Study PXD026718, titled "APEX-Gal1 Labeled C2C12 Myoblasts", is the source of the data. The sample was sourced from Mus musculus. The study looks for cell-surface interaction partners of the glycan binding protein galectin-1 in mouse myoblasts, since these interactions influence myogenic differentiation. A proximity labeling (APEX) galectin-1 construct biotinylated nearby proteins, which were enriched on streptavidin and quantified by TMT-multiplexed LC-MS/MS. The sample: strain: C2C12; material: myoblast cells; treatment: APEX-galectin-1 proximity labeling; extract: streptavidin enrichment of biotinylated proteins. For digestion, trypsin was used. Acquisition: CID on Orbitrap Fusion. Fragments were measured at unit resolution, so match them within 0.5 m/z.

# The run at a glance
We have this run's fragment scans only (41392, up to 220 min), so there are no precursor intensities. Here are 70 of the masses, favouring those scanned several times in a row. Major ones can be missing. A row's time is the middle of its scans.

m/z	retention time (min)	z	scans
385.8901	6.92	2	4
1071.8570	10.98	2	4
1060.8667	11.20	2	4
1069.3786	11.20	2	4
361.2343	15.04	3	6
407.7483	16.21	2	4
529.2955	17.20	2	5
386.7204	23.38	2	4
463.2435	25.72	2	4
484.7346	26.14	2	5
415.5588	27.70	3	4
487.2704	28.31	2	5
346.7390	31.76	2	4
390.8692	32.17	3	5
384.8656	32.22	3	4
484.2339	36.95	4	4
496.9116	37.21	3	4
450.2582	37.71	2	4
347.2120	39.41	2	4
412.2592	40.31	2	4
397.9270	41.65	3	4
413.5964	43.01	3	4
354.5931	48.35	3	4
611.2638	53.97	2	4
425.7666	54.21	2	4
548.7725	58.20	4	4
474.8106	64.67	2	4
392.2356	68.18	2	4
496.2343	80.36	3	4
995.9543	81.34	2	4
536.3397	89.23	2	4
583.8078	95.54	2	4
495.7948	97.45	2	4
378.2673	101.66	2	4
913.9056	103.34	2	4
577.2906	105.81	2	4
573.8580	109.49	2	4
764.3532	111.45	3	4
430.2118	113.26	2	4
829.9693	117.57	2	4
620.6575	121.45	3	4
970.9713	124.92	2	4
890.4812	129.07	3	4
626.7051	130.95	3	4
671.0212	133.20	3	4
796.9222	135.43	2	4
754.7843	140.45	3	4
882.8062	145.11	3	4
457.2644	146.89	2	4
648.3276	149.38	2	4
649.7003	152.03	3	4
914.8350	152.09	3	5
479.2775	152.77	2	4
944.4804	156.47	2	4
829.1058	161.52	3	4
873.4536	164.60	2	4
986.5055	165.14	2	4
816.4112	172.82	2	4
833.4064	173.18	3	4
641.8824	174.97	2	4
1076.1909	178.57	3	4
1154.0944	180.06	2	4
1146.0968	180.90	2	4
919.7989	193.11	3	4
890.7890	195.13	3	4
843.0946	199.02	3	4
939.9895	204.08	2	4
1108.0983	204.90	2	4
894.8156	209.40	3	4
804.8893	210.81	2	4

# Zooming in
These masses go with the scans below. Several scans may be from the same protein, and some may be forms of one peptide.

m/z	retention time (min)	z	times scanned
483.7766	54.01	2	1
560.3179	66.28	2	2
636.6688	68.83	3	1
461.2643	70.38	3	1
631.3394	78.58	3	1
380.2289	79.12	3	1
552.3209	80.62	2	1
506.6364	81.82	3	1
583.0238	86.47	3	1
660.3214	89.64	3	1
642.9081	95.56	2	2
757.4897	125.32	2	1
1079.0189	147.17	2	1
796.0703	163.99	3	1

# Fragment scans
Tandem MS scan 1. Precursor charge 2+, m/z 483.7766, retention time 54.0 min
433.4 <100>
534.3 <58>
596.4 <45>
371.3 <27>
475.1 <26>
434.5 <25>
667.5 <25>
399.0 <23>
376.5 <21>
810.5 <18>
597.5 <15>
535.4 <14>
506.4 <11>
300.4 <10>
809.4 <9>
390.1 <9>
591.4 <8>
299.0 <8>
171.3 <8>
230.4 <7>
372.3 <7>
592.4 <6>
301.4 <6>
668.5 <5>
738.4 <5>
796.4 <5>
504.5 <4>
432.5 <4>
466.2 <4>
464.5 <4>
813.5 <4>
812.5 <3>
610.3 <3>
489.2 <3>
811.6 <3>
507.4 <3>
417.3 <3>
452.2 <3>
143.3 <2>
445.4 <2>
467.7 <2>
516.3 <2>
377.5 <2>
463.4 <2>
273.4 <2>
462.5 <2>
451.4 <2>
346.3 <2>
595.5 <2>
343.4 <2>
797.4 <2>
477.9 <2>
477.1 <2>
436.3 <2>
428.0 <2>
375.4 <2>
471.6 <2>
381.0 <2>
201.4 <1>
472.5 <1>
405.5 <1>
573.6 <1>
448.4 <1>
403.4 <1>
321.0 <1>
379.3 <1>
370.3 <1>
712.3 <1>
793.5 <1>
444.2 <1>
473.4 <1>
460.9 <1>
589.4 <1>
Likeliest peptide: AVEAYGK(+229.16)
Certainty: confident, 99%
Protein: Delta-sarcoglycan (Sgcd, P82347)
Annotation:
ion	m/z
y1	376.5
y2	433.4
y3	596.4
y4	667.5
y5++	399.0
b2	171.3
b3	300.4
b4	371.3
b5	534.3
b6	591.4
y5-H2O++	390.1
b5-H2O	516.3
a2	143.3
a5	506.4
parent-H2O++	475.1
b4 isotope	372.3
y1 isotope	377.5
y2 isotope	434.5
b5 isotope	535.4
y3 isotope	597.5
y4 isotope	668.5

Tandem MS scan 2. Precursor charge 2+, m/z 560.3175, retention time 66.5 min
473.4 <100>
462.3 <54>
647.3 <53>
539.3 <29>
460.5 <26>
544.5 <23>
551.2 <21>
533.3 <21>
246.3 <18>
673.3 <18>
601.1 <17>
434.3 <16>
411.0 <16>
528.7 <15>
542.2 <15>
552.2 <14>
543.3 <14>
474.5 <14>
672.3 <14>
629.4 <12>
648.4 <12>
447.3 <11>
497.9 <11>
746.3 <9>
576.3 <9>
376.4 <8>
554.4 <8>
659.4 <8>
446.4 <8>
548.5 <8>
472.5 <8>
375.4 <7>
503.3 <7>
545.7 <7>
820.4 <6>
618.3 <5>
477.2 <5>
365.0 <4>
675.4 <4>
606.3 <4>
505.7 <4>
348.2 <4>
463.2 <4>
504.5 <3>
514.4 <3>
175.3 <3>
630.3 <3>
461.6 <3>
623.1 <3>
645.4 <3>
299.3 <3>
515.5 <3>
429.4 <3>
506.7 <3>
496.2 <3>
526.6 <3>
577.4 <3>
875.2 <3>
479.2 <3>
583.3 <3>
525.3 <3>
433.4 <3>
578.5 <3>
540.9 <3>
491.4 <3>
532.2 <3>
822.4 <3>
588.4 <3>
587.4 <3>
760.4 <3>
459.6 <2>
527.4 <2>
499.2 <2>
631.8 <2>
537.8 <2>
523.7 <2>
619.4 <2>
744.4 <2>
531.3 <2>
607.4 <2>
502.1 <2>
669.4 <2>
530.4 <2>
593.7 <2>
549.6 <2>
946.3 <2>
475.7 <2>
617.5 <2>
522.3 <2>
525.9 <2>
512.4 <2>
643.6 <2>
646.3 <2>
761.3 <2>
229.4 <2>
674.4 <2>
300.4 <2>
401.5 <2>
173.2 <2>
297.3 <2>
Likeliest peptide: SLVM(+15.99)EAPK(+229.16)
Certainty: confident, 99%
Protein: Delta-sarcoglycan (Sgcd, P82347)
Annotation:
ion	m/z
y1	376.4
y2	473.4
y3	544.5
y4	673.3
y5	820.4
y5++	411.0
y6++	460.5
b4	447.3
b5	576.3
b6	647.3
b7	744.4
b6-H2O	629.4
parent-H2O++	551.2
y2 isotope	474.5
b5 isotope	577.4
b6-H2O isotope	630.3
b6 isotope	648.4
y4 isotope	674.4

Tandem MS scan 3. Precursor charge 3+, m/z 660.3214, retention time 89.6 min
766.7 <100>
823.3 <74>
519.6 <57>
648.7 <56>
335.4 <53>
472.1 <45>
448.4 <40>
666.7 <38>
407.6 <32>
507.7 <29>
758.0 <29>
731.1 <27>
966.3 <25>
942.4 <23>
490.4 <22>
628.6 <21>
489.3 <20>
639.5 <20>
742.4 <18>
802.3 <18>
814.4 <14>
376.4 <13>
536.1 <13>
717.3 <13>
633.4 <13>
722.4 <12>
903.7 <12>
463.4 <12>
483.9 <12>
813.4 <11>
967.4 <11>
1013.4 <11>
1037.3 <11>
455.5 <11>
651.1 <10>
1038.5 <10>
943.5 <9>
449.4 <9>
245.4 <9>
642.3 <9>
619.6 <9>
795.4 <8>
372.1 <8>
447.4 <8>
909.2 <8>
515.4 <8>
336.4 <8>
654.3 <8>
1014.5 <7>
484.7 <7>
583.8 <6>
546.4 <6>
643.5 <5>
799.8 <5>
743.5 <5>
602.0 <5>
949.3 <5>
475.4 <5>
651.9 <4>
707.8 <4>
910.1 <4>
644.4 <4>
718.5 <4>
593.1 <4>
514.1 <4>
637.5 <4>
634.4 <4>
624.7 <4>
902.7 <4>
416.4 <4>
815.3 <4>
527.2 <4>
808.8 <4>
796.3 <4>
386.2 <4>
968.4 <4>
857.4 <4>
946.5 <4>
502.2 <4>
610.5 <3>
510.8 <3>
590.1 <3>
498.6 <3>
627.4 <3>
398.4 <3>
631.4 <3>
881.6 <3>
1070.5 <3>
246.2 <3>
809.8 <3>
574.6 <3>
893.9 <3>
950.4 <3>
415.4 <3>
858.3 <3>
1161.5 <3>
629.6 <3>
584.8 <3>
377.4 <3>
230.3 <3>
Likeliest peptide: (+229.16)-GVEINAEAGNM(+15.99)EAIC(+57.02)R
Certainty: confident, 99%
Protein: Delta-sarcoglycan (Sgcd, P82347)
Annotation:
ion	m/z
y2	335.4
y3	448.4
y5	648.7
y6	795.4
y7++	455.5
y8++	483.9
y11++	619.6
b3	515.4
b4	628.6
b5	742.4
b6++	407.6
b7++	472.1
b8++	507.7
b9++	536.1
b11++	666.7
b12++	731.1
b13++	766.7
b14++	823.3
y9++ or y4	519.6
y3 isotope	449.4
b4 isotope	629.6
b5 isotope	743.5
y6 isotope	796.3

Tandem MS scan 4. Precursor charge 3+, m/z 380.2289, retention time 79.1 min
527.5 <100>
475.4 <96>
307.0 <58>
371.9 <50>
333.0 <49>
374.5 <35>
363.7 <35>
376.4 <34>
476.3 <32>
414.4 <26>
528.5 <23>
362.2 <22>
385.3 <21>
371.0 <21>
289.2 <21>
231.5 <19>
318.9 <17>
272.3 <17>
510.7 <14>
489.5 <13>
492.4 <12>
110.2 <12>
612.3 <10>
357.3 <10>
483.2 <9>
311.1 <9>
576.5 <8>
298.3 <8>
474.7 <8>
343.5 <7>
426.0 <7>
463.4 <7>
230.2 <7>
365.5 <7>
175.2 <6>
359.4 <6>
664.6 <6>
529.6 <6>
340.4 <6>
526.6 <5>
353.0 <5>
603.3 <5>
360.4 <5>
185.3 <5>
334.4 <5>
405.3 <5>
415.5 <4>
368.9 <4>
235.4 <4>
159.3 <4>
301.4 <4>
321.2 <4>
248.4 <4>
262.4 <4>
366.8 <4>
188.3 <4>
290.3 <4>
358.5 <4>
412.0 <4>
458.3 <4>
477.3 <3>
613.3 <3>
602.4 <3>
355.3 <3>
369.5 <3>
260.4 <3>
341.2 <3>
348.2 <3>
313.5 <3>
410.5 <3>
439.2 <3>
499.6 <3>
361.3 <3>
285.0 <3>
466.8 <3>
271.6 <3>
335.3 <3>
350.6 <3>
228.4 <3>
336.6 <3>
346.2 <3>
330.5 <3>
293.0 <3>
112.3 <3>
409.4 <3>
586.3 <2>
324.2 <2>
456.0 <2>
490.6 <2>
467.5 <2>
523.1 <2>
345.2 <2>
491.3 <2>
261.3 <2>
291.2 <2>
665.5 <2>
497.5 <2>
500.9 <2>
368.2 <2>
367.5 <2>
Likeliest peptide: (+229.16)-ALLHWNR
Certainty: tentative, 55%
Protein: Protein sel-1 homolog 1 (Sel1l, Q9Z2G6), if the peptide is right
Annotation:
ion	m/z
y1	175.2
y2	289.2
y3	475.4
y4	612.3
y4++	307.0
y5++	363.7
b1	301.4
b2	414.4
b3	527.5
b4	664.6
b4++	333.0
b6++	483.2
parent-H2O+++	374.5
imm. H	110.2
imm. W	159.3
b2 isotope	415.5
y3 isotope	476.3
b3 isotope	528.5
y4 isotope	613.3
b4 isotope	665.5

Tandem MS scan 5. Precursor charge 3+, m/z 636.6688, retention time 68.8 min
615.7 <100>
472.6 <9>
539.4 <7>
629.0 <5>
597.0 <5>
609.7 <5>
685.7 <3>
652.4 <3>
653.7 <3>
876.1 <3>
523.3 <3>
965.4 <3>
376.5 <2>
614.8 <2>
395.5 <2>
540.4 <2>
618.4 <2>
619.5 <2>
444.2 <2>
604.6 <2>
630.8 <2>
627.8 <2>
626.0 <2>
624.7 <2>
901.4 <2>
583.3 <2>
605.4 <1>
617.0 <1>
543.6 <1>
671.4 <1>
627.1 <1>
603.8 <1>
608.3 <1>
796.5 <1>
Likeliest peptide: (+229.16)-STM(+15.99)PSSEGPHIYK(+229.16)
Certainty: confident, 98%
Protein: Delta-sarcoglycan (Sgcd, P82347)
Annotation:
ion	m/z
y2	539.4
y3	652.4
y4++	395.5
y6++	472.6
b7	965.4
b10++	629.0
b11++	685.7
y2 isotope	540.4

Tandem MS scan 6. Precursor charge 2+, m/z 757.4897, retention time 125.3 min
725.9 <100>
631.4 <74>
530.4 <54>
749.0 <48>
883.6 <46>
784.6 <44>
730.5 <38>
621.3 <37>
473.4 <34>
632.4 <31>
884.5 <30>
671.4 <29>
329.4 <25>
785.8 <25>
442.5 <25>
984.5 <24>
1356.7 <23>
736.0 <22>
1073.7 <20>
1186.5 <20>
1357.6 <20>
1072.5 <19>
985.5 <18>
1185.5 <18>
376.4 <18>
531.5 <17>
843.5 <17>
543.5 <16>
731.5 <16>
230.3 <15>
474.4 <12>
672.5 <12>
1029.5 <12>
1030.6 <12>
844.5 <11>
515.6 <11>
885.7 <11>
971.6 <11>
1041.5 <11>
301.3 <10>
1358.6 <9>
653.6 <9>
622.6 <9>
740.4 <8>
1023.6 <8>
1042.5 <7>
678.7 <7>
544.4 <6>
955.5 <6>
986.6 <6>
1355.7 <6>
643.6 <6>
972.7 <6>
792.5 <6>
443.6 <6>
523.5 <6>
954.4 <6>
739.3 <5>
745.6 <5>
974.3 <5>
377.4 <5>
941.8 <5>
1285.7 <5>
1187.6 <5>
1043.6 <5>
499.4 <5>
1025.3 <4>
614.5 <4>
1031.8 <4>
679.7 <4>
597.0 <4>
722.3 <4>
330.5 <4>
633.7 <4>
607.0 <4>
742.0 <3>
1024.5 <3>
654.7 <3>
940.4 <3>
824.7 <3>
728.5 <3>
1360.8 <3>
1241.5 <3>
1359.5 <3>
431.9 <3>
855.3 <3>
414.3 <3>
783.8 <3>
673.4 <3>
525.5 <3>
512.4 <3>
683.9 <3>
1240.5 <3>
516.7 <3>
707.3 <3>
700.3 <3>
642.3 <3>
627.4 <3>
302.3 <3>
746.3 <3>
Likeliest peptide: (+229.16)-VLTQLVTGPK(+229.16)
Certainty: confident, 99%
Protein: Delta-sarcoglycan (Sgcd, P82347)
Annotation:
ion	m/z
y1	376.4
y2	473.4
y3	530.4
y4	631.4
y5	730.5
y6	843.5
y7	971.6
y8	1072.5
b1	329.4
b2	442.5
b3	543.5
b4	671.4
b5	784.6
b6	883.6
b7	984.5
b8	1041.5
y3-H2O	512.4
b3-H2O	525.5
b4-H2O	653.6
b8-H2O	1023.6
a1	301.3
a2	414.3
a4	643.6
y1 isotope	377.4
b2 isotope	443.6
y2 isotope	474.4
y3 isotope	531.5
b3 isotope	544.4
y4 isotope	632.4
b4-H2O isotope	654.7
b4 isotope	672.5
y5 isotope	731.5
y6 isotope	844.5
b6 isotope	884.5
y7 isotope	972.7
b7 isotope	985.5
b8-H2O isotope	1024.5
b8 isotope	1042.5

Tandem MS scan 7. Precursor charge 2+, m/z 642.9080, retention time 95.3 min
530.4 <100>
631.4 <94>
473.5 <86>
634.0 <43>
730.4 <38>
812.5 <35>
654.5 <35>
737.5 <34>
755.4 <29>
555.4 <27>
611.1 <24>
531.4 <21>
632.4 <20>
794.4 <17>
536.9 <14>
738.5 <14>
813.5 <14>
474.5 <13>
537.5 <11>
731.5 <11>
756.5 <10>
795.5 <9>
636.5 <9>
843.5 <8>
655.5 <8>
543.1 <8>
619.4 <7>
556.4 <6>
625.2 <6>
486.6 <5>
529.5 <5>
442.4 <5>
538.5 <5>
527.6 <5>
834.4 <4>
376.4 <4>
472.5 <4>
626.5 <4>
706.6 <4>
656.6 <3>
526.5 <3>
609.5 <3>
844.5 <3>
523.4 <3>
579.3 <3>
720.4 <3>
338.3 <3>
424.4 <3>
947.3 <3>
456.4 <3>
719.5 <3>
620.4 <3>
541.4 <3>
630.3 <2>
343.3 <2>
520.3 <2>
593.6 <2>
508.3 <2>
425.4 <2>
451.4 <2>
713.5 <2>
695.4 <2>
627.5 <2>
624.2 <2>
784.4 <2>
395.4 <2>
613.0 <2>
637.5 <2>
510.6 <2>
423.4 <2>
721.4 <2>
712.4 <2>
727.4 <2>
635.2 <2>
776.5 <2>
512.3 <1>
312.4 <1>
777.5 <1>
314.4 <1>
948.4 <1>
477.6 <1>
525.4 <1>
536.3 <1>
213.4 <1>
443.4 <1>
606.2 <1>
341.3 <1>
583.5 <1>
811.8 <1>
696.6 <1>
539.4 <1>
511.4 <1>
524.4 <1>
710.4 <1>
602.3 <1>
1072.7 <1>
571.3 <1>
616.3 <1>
Against scan 6, this peptide measures about 229.16 Da lighter. The peaks in common include that scan's y1, y2, y3, y4, y5 and y6. Moved by the same mass: that scan's b5 to 555.4, b6 to 654.5, b7 to 755.4, b8 to 812.5.
Likeliest peptide: VLTQLVTGPK(+229.16)
Certainty: confident, 99%
Protein: Delta-sarcoglycan (Sgcd, P82347)
Annotation:
ion	m/z
y1	376.4
y2	473.5
y3	530.4
y4	631.4
y5	730.4
y6	843.5
y8++	536.9
y9++	593.6
b5	555.4
b6	654.5
b7	755.4
b8	812.5
b6-H2O	636.5
b7-H2O	737.5
b8-H2O	794.4
parent-H2O++	634.0
y2 isotope	474.5
y3 isotope	531.4
b5 isotope	556.4
y4 isotope	632.4
b6 isotope	655.5
y5 isotope	731.5
b7-H2O isotope	738.5
b7 isotope	756.5
b8-H2O isotope	795.5
b8 isotope	813.5
y6 isotope	844.5

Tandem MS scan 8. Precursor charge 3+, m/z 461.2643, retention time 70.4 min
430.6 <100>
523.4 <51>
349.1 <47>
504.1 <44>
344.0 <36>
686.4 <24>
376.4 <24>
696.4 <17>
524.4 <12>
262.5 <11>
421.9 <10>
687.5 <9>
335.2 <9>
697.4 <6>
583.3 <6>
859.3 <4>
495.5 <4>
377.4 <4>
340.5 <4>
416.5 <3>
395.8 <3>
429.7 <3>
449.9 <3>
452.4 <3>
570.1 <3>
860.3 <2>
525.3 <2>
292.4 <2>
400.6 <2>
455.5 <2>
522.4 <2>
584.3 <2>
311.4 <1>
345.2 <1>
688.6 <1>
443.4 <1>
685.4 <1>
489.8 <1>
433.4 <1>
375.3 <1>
Likeliest peptide: SRPGNALYFK(+229.16)
Certainty: confident, 99%
Protein: Delta-sarcoglycan (Sgcd, P82347)
Annotation:
ion	m/z
y1	376.4
y2	523.4
y2++	262.5
y3	686.4
y3++	344.0
y8++	570.1
b6	583.3
b6++	292.4
b7	696.4
b7++	349.1
b8	859.3
b8++	430.6
b9++	504.1
y1 isotope	377.4
y2 isotope	524.4
b6 isotope	584.3
y3 isotope	687.5
b7 isotope	697.4
b8 isotope	860.3

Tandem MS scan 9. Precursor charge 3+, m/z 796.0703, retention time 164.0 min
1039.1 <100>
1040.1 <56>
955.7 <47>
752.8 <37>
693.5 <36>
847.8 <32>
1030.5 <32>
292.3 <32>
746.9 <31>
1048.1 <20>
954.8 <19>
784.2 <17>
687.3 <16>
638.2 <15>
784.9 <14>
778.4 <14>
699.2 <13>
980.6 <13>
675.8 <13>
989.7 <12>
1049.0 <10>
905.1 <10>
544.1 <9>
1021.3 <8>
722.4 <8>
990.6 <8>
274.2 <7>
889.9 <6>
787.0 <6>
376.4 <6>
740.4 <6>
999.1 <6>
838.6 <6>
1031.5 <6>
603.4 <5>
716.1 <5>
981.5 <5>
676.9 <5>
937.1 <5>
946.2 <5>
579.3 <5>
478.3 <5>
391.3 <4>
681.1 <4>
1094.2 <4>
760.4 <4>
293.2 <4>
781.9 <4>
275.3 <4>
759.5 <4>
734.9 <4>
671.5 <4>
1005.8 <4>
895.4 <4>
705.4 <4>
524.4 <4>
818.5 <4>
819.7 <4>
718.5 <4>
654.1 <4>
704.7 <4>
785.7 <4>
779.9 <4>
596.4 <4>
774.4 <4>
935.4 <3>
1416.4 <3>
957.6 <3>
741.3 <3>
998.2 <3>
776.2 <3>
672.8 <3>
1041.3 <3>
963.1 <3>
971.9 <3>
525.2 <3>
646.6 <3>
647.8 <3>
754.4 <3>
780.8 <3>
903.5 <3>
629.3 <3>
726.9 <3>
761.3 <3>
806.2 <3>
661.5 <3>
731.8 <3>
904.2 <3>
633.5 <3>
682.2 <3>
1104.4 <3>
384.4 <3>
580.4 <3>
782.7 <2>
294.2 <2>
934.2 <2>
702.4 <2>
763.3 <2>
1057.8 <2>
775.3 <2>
Likeliest peptide: (+229.16)-LFLSQAGTGSTC(+57.02)QINTSVC(+57.02)L
Certainty: confident, 99%
Protein: Delta-sarcoglycan (Sgcd, P82347)
Annotation:
ion	m/z
y2	292.3
y3	391.3
y4	478.3
y6	693.5
b3	603.4
b14++	847.8
b18++	1048.1
b11-H2O++	638.2
b17-H2O++	989.7
b18-H2O++	1039.1

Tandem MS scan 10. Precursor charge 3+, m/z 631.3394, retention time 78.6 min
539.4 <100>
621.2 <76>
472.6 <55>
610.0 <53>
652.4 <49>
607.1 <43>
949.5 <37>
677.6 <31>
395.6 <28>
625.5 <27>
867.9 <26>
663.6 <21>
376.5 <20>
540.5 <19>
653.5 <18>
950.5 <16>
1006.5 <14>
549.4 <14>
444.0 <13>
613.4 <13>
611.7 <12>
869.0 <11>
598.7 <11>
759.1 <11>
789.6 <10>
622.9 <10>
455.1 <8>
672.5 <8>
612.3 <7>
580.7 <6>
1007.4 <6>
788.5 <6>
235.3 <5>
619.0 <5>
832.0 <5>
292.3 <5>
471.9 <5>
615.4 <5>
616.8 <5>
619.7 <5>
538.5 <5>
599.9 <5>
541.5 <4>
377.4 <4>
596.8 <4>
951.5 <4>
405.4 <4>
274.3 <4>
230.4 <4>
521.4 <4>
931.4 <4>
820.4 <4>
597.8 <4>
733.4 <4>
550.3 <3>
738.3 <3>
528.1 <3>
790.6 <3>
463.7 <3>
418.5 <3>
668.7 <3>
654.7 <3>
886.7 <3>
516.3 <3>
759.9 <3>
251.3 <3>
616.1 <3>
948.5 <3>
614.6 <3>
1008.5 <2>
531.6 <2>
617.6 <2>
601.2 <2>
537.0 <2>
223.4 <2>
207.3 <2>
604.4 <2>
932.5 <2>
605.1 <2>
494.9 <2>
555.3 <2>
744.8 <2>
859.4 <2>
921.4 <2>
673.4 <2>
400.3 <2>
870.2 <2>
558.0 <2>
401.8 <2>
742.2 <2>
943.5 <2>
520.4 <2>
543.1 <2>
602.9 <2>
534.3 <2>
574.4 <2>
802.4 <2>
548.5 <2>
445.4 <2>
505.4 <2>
Against scan 5, the neutral mass is about 15.99 Da lighter. The peaks in common include scan 5's y2, y3, y4++ and y6++. Moved by the same mass, divided by the ion's charge: scan 5's b7 to 949.5, b10++ to 621.2, b11++ to 677.6.
Likeliest peptide: (+229.16)-STMPSSEGPHIYK(+229.16)
Certainty: confident, 99%
Protein: Delta-sarcoglycan (Sgcd, P82347)
Annotation:
ion	m/z
y1	376.5
y2	539.4
y3	652.4
y4	789.6
y4++	395.6
y5	886.7
y5++	444.0
y6++	472.6
y10++	672.5
y12++	788.5
b3	549.4
b5	733.4
b6	820.4
b7	949.5
b8	1006.5
b10++	621.2
b11++	677.6
b12++	759.1
y10-H2O++	663.6
parent-H2O+++	625.5
y1 isotope	377.4
y2 isotope	540.5
b3 isotope	550.3
y3 isotope	653.5
y4 isotope	790.6
b7 isotope	950.5
b8 isotope	1007.4

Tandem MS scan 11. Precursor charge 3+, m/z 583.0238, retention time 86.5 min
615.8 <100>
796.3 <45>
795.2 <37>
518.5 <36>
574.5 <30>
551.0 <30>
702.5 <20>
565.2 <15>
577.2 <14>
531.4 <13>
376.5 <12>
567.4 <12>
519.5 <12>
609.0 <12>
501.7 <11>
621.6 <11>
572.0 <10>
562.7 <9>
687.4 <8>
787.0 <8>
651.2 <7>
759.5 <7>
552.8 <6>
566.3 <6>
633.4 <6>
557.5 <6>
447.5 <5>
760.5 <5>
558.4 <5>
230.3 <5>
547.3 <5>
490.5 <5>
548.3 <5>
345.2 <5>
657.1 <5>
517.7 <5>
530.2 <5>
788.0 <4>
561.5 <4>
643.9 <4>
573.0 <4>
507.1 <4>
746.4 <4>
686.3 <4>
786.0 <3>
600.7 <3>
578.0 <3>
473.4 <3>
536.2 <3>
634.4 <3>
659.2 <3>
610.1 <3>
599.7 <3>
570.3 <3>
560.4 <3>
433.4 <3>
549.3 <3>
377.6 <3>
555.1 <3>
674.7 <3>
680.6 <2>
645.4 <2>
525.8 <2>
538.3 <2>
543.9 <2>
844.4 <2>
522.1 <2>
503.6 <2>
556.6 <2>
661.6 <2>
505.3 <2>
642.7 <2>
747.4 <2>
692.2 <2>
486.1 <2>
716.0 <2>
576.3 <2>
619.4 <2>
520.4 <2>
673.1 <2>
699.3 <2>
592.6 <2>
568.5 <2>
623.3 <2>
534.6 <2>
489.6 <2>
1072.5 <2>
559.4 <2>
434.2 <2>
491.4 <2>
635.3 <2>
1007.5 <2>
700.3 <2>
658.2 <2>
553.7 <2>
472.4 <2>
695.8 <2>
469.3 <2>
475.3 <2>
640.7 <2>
Likeliest peptide: (+229.16)-DGEIK(+229.16)LDAAK(+229.16)
Certainty: confident, 99%
Protein: Delta-sarcoglycan (Sgcd, P82347)
Annotation:
ion	m/z
y1	376.5
y2	447.5
y3	518.5
y4	633.4
y5	746.4
y7++	609.0
b1	345.2
b3	531.4
b5++	501.7
b7++	615.8
parent-H2O+++	577.2
y1 isotope	377.6
y3 isotope	519.5
y4 isotope	634.4
y5 isotope	747.4

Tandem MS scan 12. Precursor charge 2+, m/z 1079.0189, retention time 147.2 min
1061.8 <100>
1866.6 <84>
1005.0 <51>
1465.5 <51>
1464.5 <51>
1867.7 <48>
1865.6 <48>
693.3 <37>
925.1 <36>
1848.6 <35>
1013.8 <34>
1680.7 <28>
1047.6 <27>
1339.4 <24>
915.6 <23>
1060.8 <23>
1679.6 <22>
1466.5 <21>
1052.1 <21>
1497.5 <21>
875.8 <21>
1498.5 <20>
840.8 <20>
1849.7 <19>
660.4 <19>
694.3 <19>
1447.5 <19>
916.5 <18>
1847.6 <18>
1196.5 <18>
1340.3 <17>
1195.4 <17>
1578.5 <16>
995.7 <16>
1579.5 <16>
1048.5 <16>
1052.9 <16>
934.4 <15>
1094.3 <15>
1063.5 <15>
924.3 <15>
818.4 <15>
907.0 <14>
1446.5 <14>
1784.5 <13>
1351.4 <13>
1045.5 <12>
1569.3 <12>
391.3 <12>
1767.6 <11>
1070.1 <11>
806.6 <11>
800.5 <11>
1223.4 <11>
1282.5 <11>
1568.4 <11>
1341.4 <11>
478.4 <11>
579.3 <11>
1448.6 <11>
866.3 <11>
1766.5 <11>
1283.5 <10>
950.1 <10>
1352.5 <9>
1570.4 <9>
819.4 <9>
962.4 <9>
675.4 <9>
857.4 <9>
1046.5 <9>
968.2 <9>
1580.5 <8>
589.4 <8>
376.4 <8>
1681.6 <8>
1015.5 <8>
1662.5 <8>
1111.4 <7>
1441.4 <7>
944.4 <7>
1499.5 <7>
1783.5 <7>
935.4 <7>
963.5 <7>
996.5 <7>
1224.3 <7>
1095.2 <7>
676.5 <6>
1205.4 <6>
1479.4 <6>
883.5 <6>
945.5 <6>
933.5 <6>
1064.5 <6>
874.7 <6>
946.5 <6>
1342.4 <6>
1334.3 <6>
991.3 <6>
Likeliest peptide: LFLSQAGTGSTC(+57.02)QINTSVC(+57.02)L
Certainty: confident, 99%
Protein: Delta-sarcoglycan (Sgcd, P82347)
Annotation:
ion	m/z
y5	579.3
y6	693.3
y8	934.4
y9	1094.3
y10	1195.4
y11	1282.5
y12	1339.4
y14	1497.5
y15	1568.4
y17	1783.5
b6	660.4
b8	818.4
b10	962.4
b11	1063.5
b12	1223.4
b13	1351.4
b14	1464.5
b15	1578.5
b16	1679.6
b18	1865.6
y14-H2O	1479.4
b9-H2O	857.4
b10-H2O	944.4
b11-H2O	1045.5
b12-H2O	1205.4
b13-NH3	1334.3
b14-H2O	1446.5
b14-NH3	1447.5
b16-NH3	1662.5
b18-H2O	1847.6
b17 or y17-NH3	1766.5
parent-H2O++	1070.1
y6 isotope	694.3
b8 isotope	819.4
y8 isotope	935.4
b10 isotope	963.5
b11-H2O isotope	1046.5
b11 isotope	1064.5
y9 isotope	1095.2
b12 isotope	1224.3
y11 isotope	1283.5
y12 isotope	1340.3
b13 isotope	1352.5
b14-NH3 isotope	1448.6
b14 isotope	1465.5
y14 isotope	1498.5
y15 isotope	1569.3
b15 isotope	1579.5
b16 isotope	1680.7

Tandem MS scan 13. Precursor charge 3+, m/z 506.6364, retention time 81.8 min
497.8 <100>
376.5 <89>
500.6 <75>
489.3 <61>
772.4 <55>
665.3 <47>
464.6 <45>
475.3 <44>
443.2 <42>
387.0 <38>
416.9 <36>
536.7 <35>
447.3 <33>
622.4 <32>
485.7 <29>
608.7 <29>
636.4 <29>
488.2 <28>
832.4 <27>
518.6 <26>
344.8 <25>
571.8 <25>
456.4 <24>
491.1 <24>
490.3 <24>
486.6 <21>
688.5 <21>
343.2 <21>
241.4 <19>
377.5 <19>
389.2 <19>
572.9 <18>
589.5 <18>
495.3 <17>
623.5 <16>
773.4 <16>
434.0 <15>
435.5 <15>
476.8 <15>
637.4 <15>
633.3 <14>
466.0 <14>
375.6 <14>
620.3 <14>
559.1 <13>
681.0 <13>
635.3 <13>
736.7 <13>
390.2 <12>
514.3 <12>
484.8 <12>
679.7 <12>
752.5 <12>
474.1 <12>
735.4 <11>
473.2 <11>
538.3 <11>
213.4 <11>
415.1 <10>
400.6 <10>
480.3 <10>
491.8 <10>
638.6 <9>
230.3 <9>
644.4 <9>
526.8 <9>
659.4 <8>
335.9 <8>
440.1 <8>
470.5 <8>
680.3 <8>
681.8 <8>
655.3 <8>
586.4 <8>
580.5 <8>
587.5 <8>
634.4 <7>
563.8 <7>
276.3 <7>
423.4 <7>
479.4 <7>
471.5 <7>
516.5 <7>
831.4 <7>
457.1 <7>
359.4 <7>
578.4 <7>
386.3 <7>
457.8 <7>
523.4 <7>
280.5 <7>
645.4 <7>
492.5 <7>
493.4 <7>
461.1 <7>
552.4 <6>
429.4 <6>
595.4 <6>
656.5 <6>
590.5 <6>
Against scan 11, the neutral mass is about 229.16 Da lighter. The peaks in common include scan 11's y1, y2, y3 and y4. Shifted by that mass, divided by the ion's charge: scan 11's b5++ to 387.0.
Likeliest peptide: DGEIK(+229.16)LDAAK(+229.16)
Certainty: fairly confident, 95%
Protein: Delta-sarcoglycan (Sgcd, P82347)
Annotation:
ion	m/z
y1	376.5
y2	447.3
y3	518.6
y4	633.3
y6++	552.4
b5	772.4
b5++	387.0
b6++	443.2
b8++	536.7
y2-H2O	429.4
y1 isotope	377.5
y4 isotope	634.4
b5 isotope	773.4

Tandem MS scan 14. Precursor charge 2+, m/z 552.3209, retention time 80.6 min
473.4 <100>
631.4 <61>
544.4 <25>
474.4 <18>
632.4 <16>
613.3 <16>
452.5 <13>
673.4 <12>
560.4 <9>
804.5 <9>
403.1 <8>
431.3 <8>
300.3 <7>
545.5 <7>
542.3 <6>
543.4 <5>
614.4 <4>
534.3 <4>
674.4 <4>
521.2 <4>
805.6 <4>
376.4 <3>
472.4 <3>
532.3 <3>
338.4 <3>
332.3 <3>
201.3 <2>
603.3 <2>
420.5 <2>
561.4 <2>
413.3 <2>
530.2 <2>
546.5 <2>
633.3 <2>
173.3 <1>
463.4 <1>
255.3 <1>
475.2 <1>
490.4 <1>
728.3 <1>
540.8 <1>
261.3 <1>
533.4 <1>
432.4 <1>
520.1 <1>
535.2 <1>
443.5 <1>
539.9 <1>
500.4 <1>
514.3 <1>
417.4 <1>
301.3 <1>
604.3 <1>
Against scan 2, the neutral mass is about 15.99 Da lighter. Shared peaks include that scan's y1, y2, y3 and y4. Shifted by that mass, divided by the ion's charge: that scan's b4 to 431.3, b5 to 560.4, b6 to 631.4, y5 to 804.5, y5++ to 403.1.
Likeliest peptide: SLVMEAPK(+229.16)
Certainty: confident, 99%
Protein: Delta-sarcoglycan (Sgcd, P82347)
Annotation:
ion	m/z
y1	376.4
y2	473.4
y3	544.4
y4	673.4
y5	804.5
y5++	403.1
y6++	452.5
b2	201.3
b3	300.3
b4	431.3
b5	560.4
b6	631.4
b5-H2O	542.3
b6-H2O	613.3
a5	532.3
b4 isotope	432.4
y2 isotope	474.4
y3 isotope	545.5
b5 isotope	561.4
b6 isotope	632.4
y4 isotope	674.4
y5 isotope	805.6

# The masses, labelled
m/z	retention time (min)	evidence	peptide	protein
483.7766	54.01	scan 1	AVEAYGK(+229.16)	Sgcd
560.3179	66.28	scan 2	SLVM(+15.99)EAPK(+229.16)	Sgcd
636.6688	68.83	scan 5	(+229.16)-STM(+15.99)PSSEGPHIYK(+229.16)	Sgcd
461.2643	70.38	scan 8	SRPGNALYFK(+229.16)	Sgcd
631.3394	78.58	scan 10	(+229.16)-STMPSSEGPHIYK(+229.16)	Sgcd
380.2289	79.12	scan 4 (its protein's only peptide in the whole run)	(+229.16)-ALLHWNR (uncertain)	Sel1l, if the peptide is right (rests on one peptide)
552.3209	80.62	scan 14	SLVMEAPK(+229.16)	Sgcd
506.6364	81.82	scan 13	DGEIK(+229.16)LDAAK(+229.16)	Sgcd
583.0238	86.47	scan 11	(+229.16)-DGEIK(+229.16)LDAAK(+229.16)	Sgcd
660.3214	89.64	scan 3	(+229.16)-GVEINAEAGNM(+15.99)EAIC(+57.02)R	Sgcd
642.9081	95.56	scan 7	VLTQLVTGPK(+229.16)	Sgcd
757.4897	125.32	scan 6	(+229.16)-VLTQLVTGPK(+229.16)	Sgcd
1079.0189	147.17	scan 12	LFLSQAGTGSTC(+57.02)QINTSVC(+57.02)L	Sgcd
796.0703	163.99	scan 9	(+229.16)-LFLSQAGTGSTC(+57.02)QINTSVC(+57.02)L	Sgcd

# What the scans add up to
- Scans 1, 2, 3, 5, 6, 7, 8, 9, 10, 11, 12, 13 and 14: 8 peptides of Delta-sarcoglycan (Sgcd, P82347). These scans cover residues 11-23, 95-104, 120-136, 198-221, 230-239 and 270-289 of its 289 residues.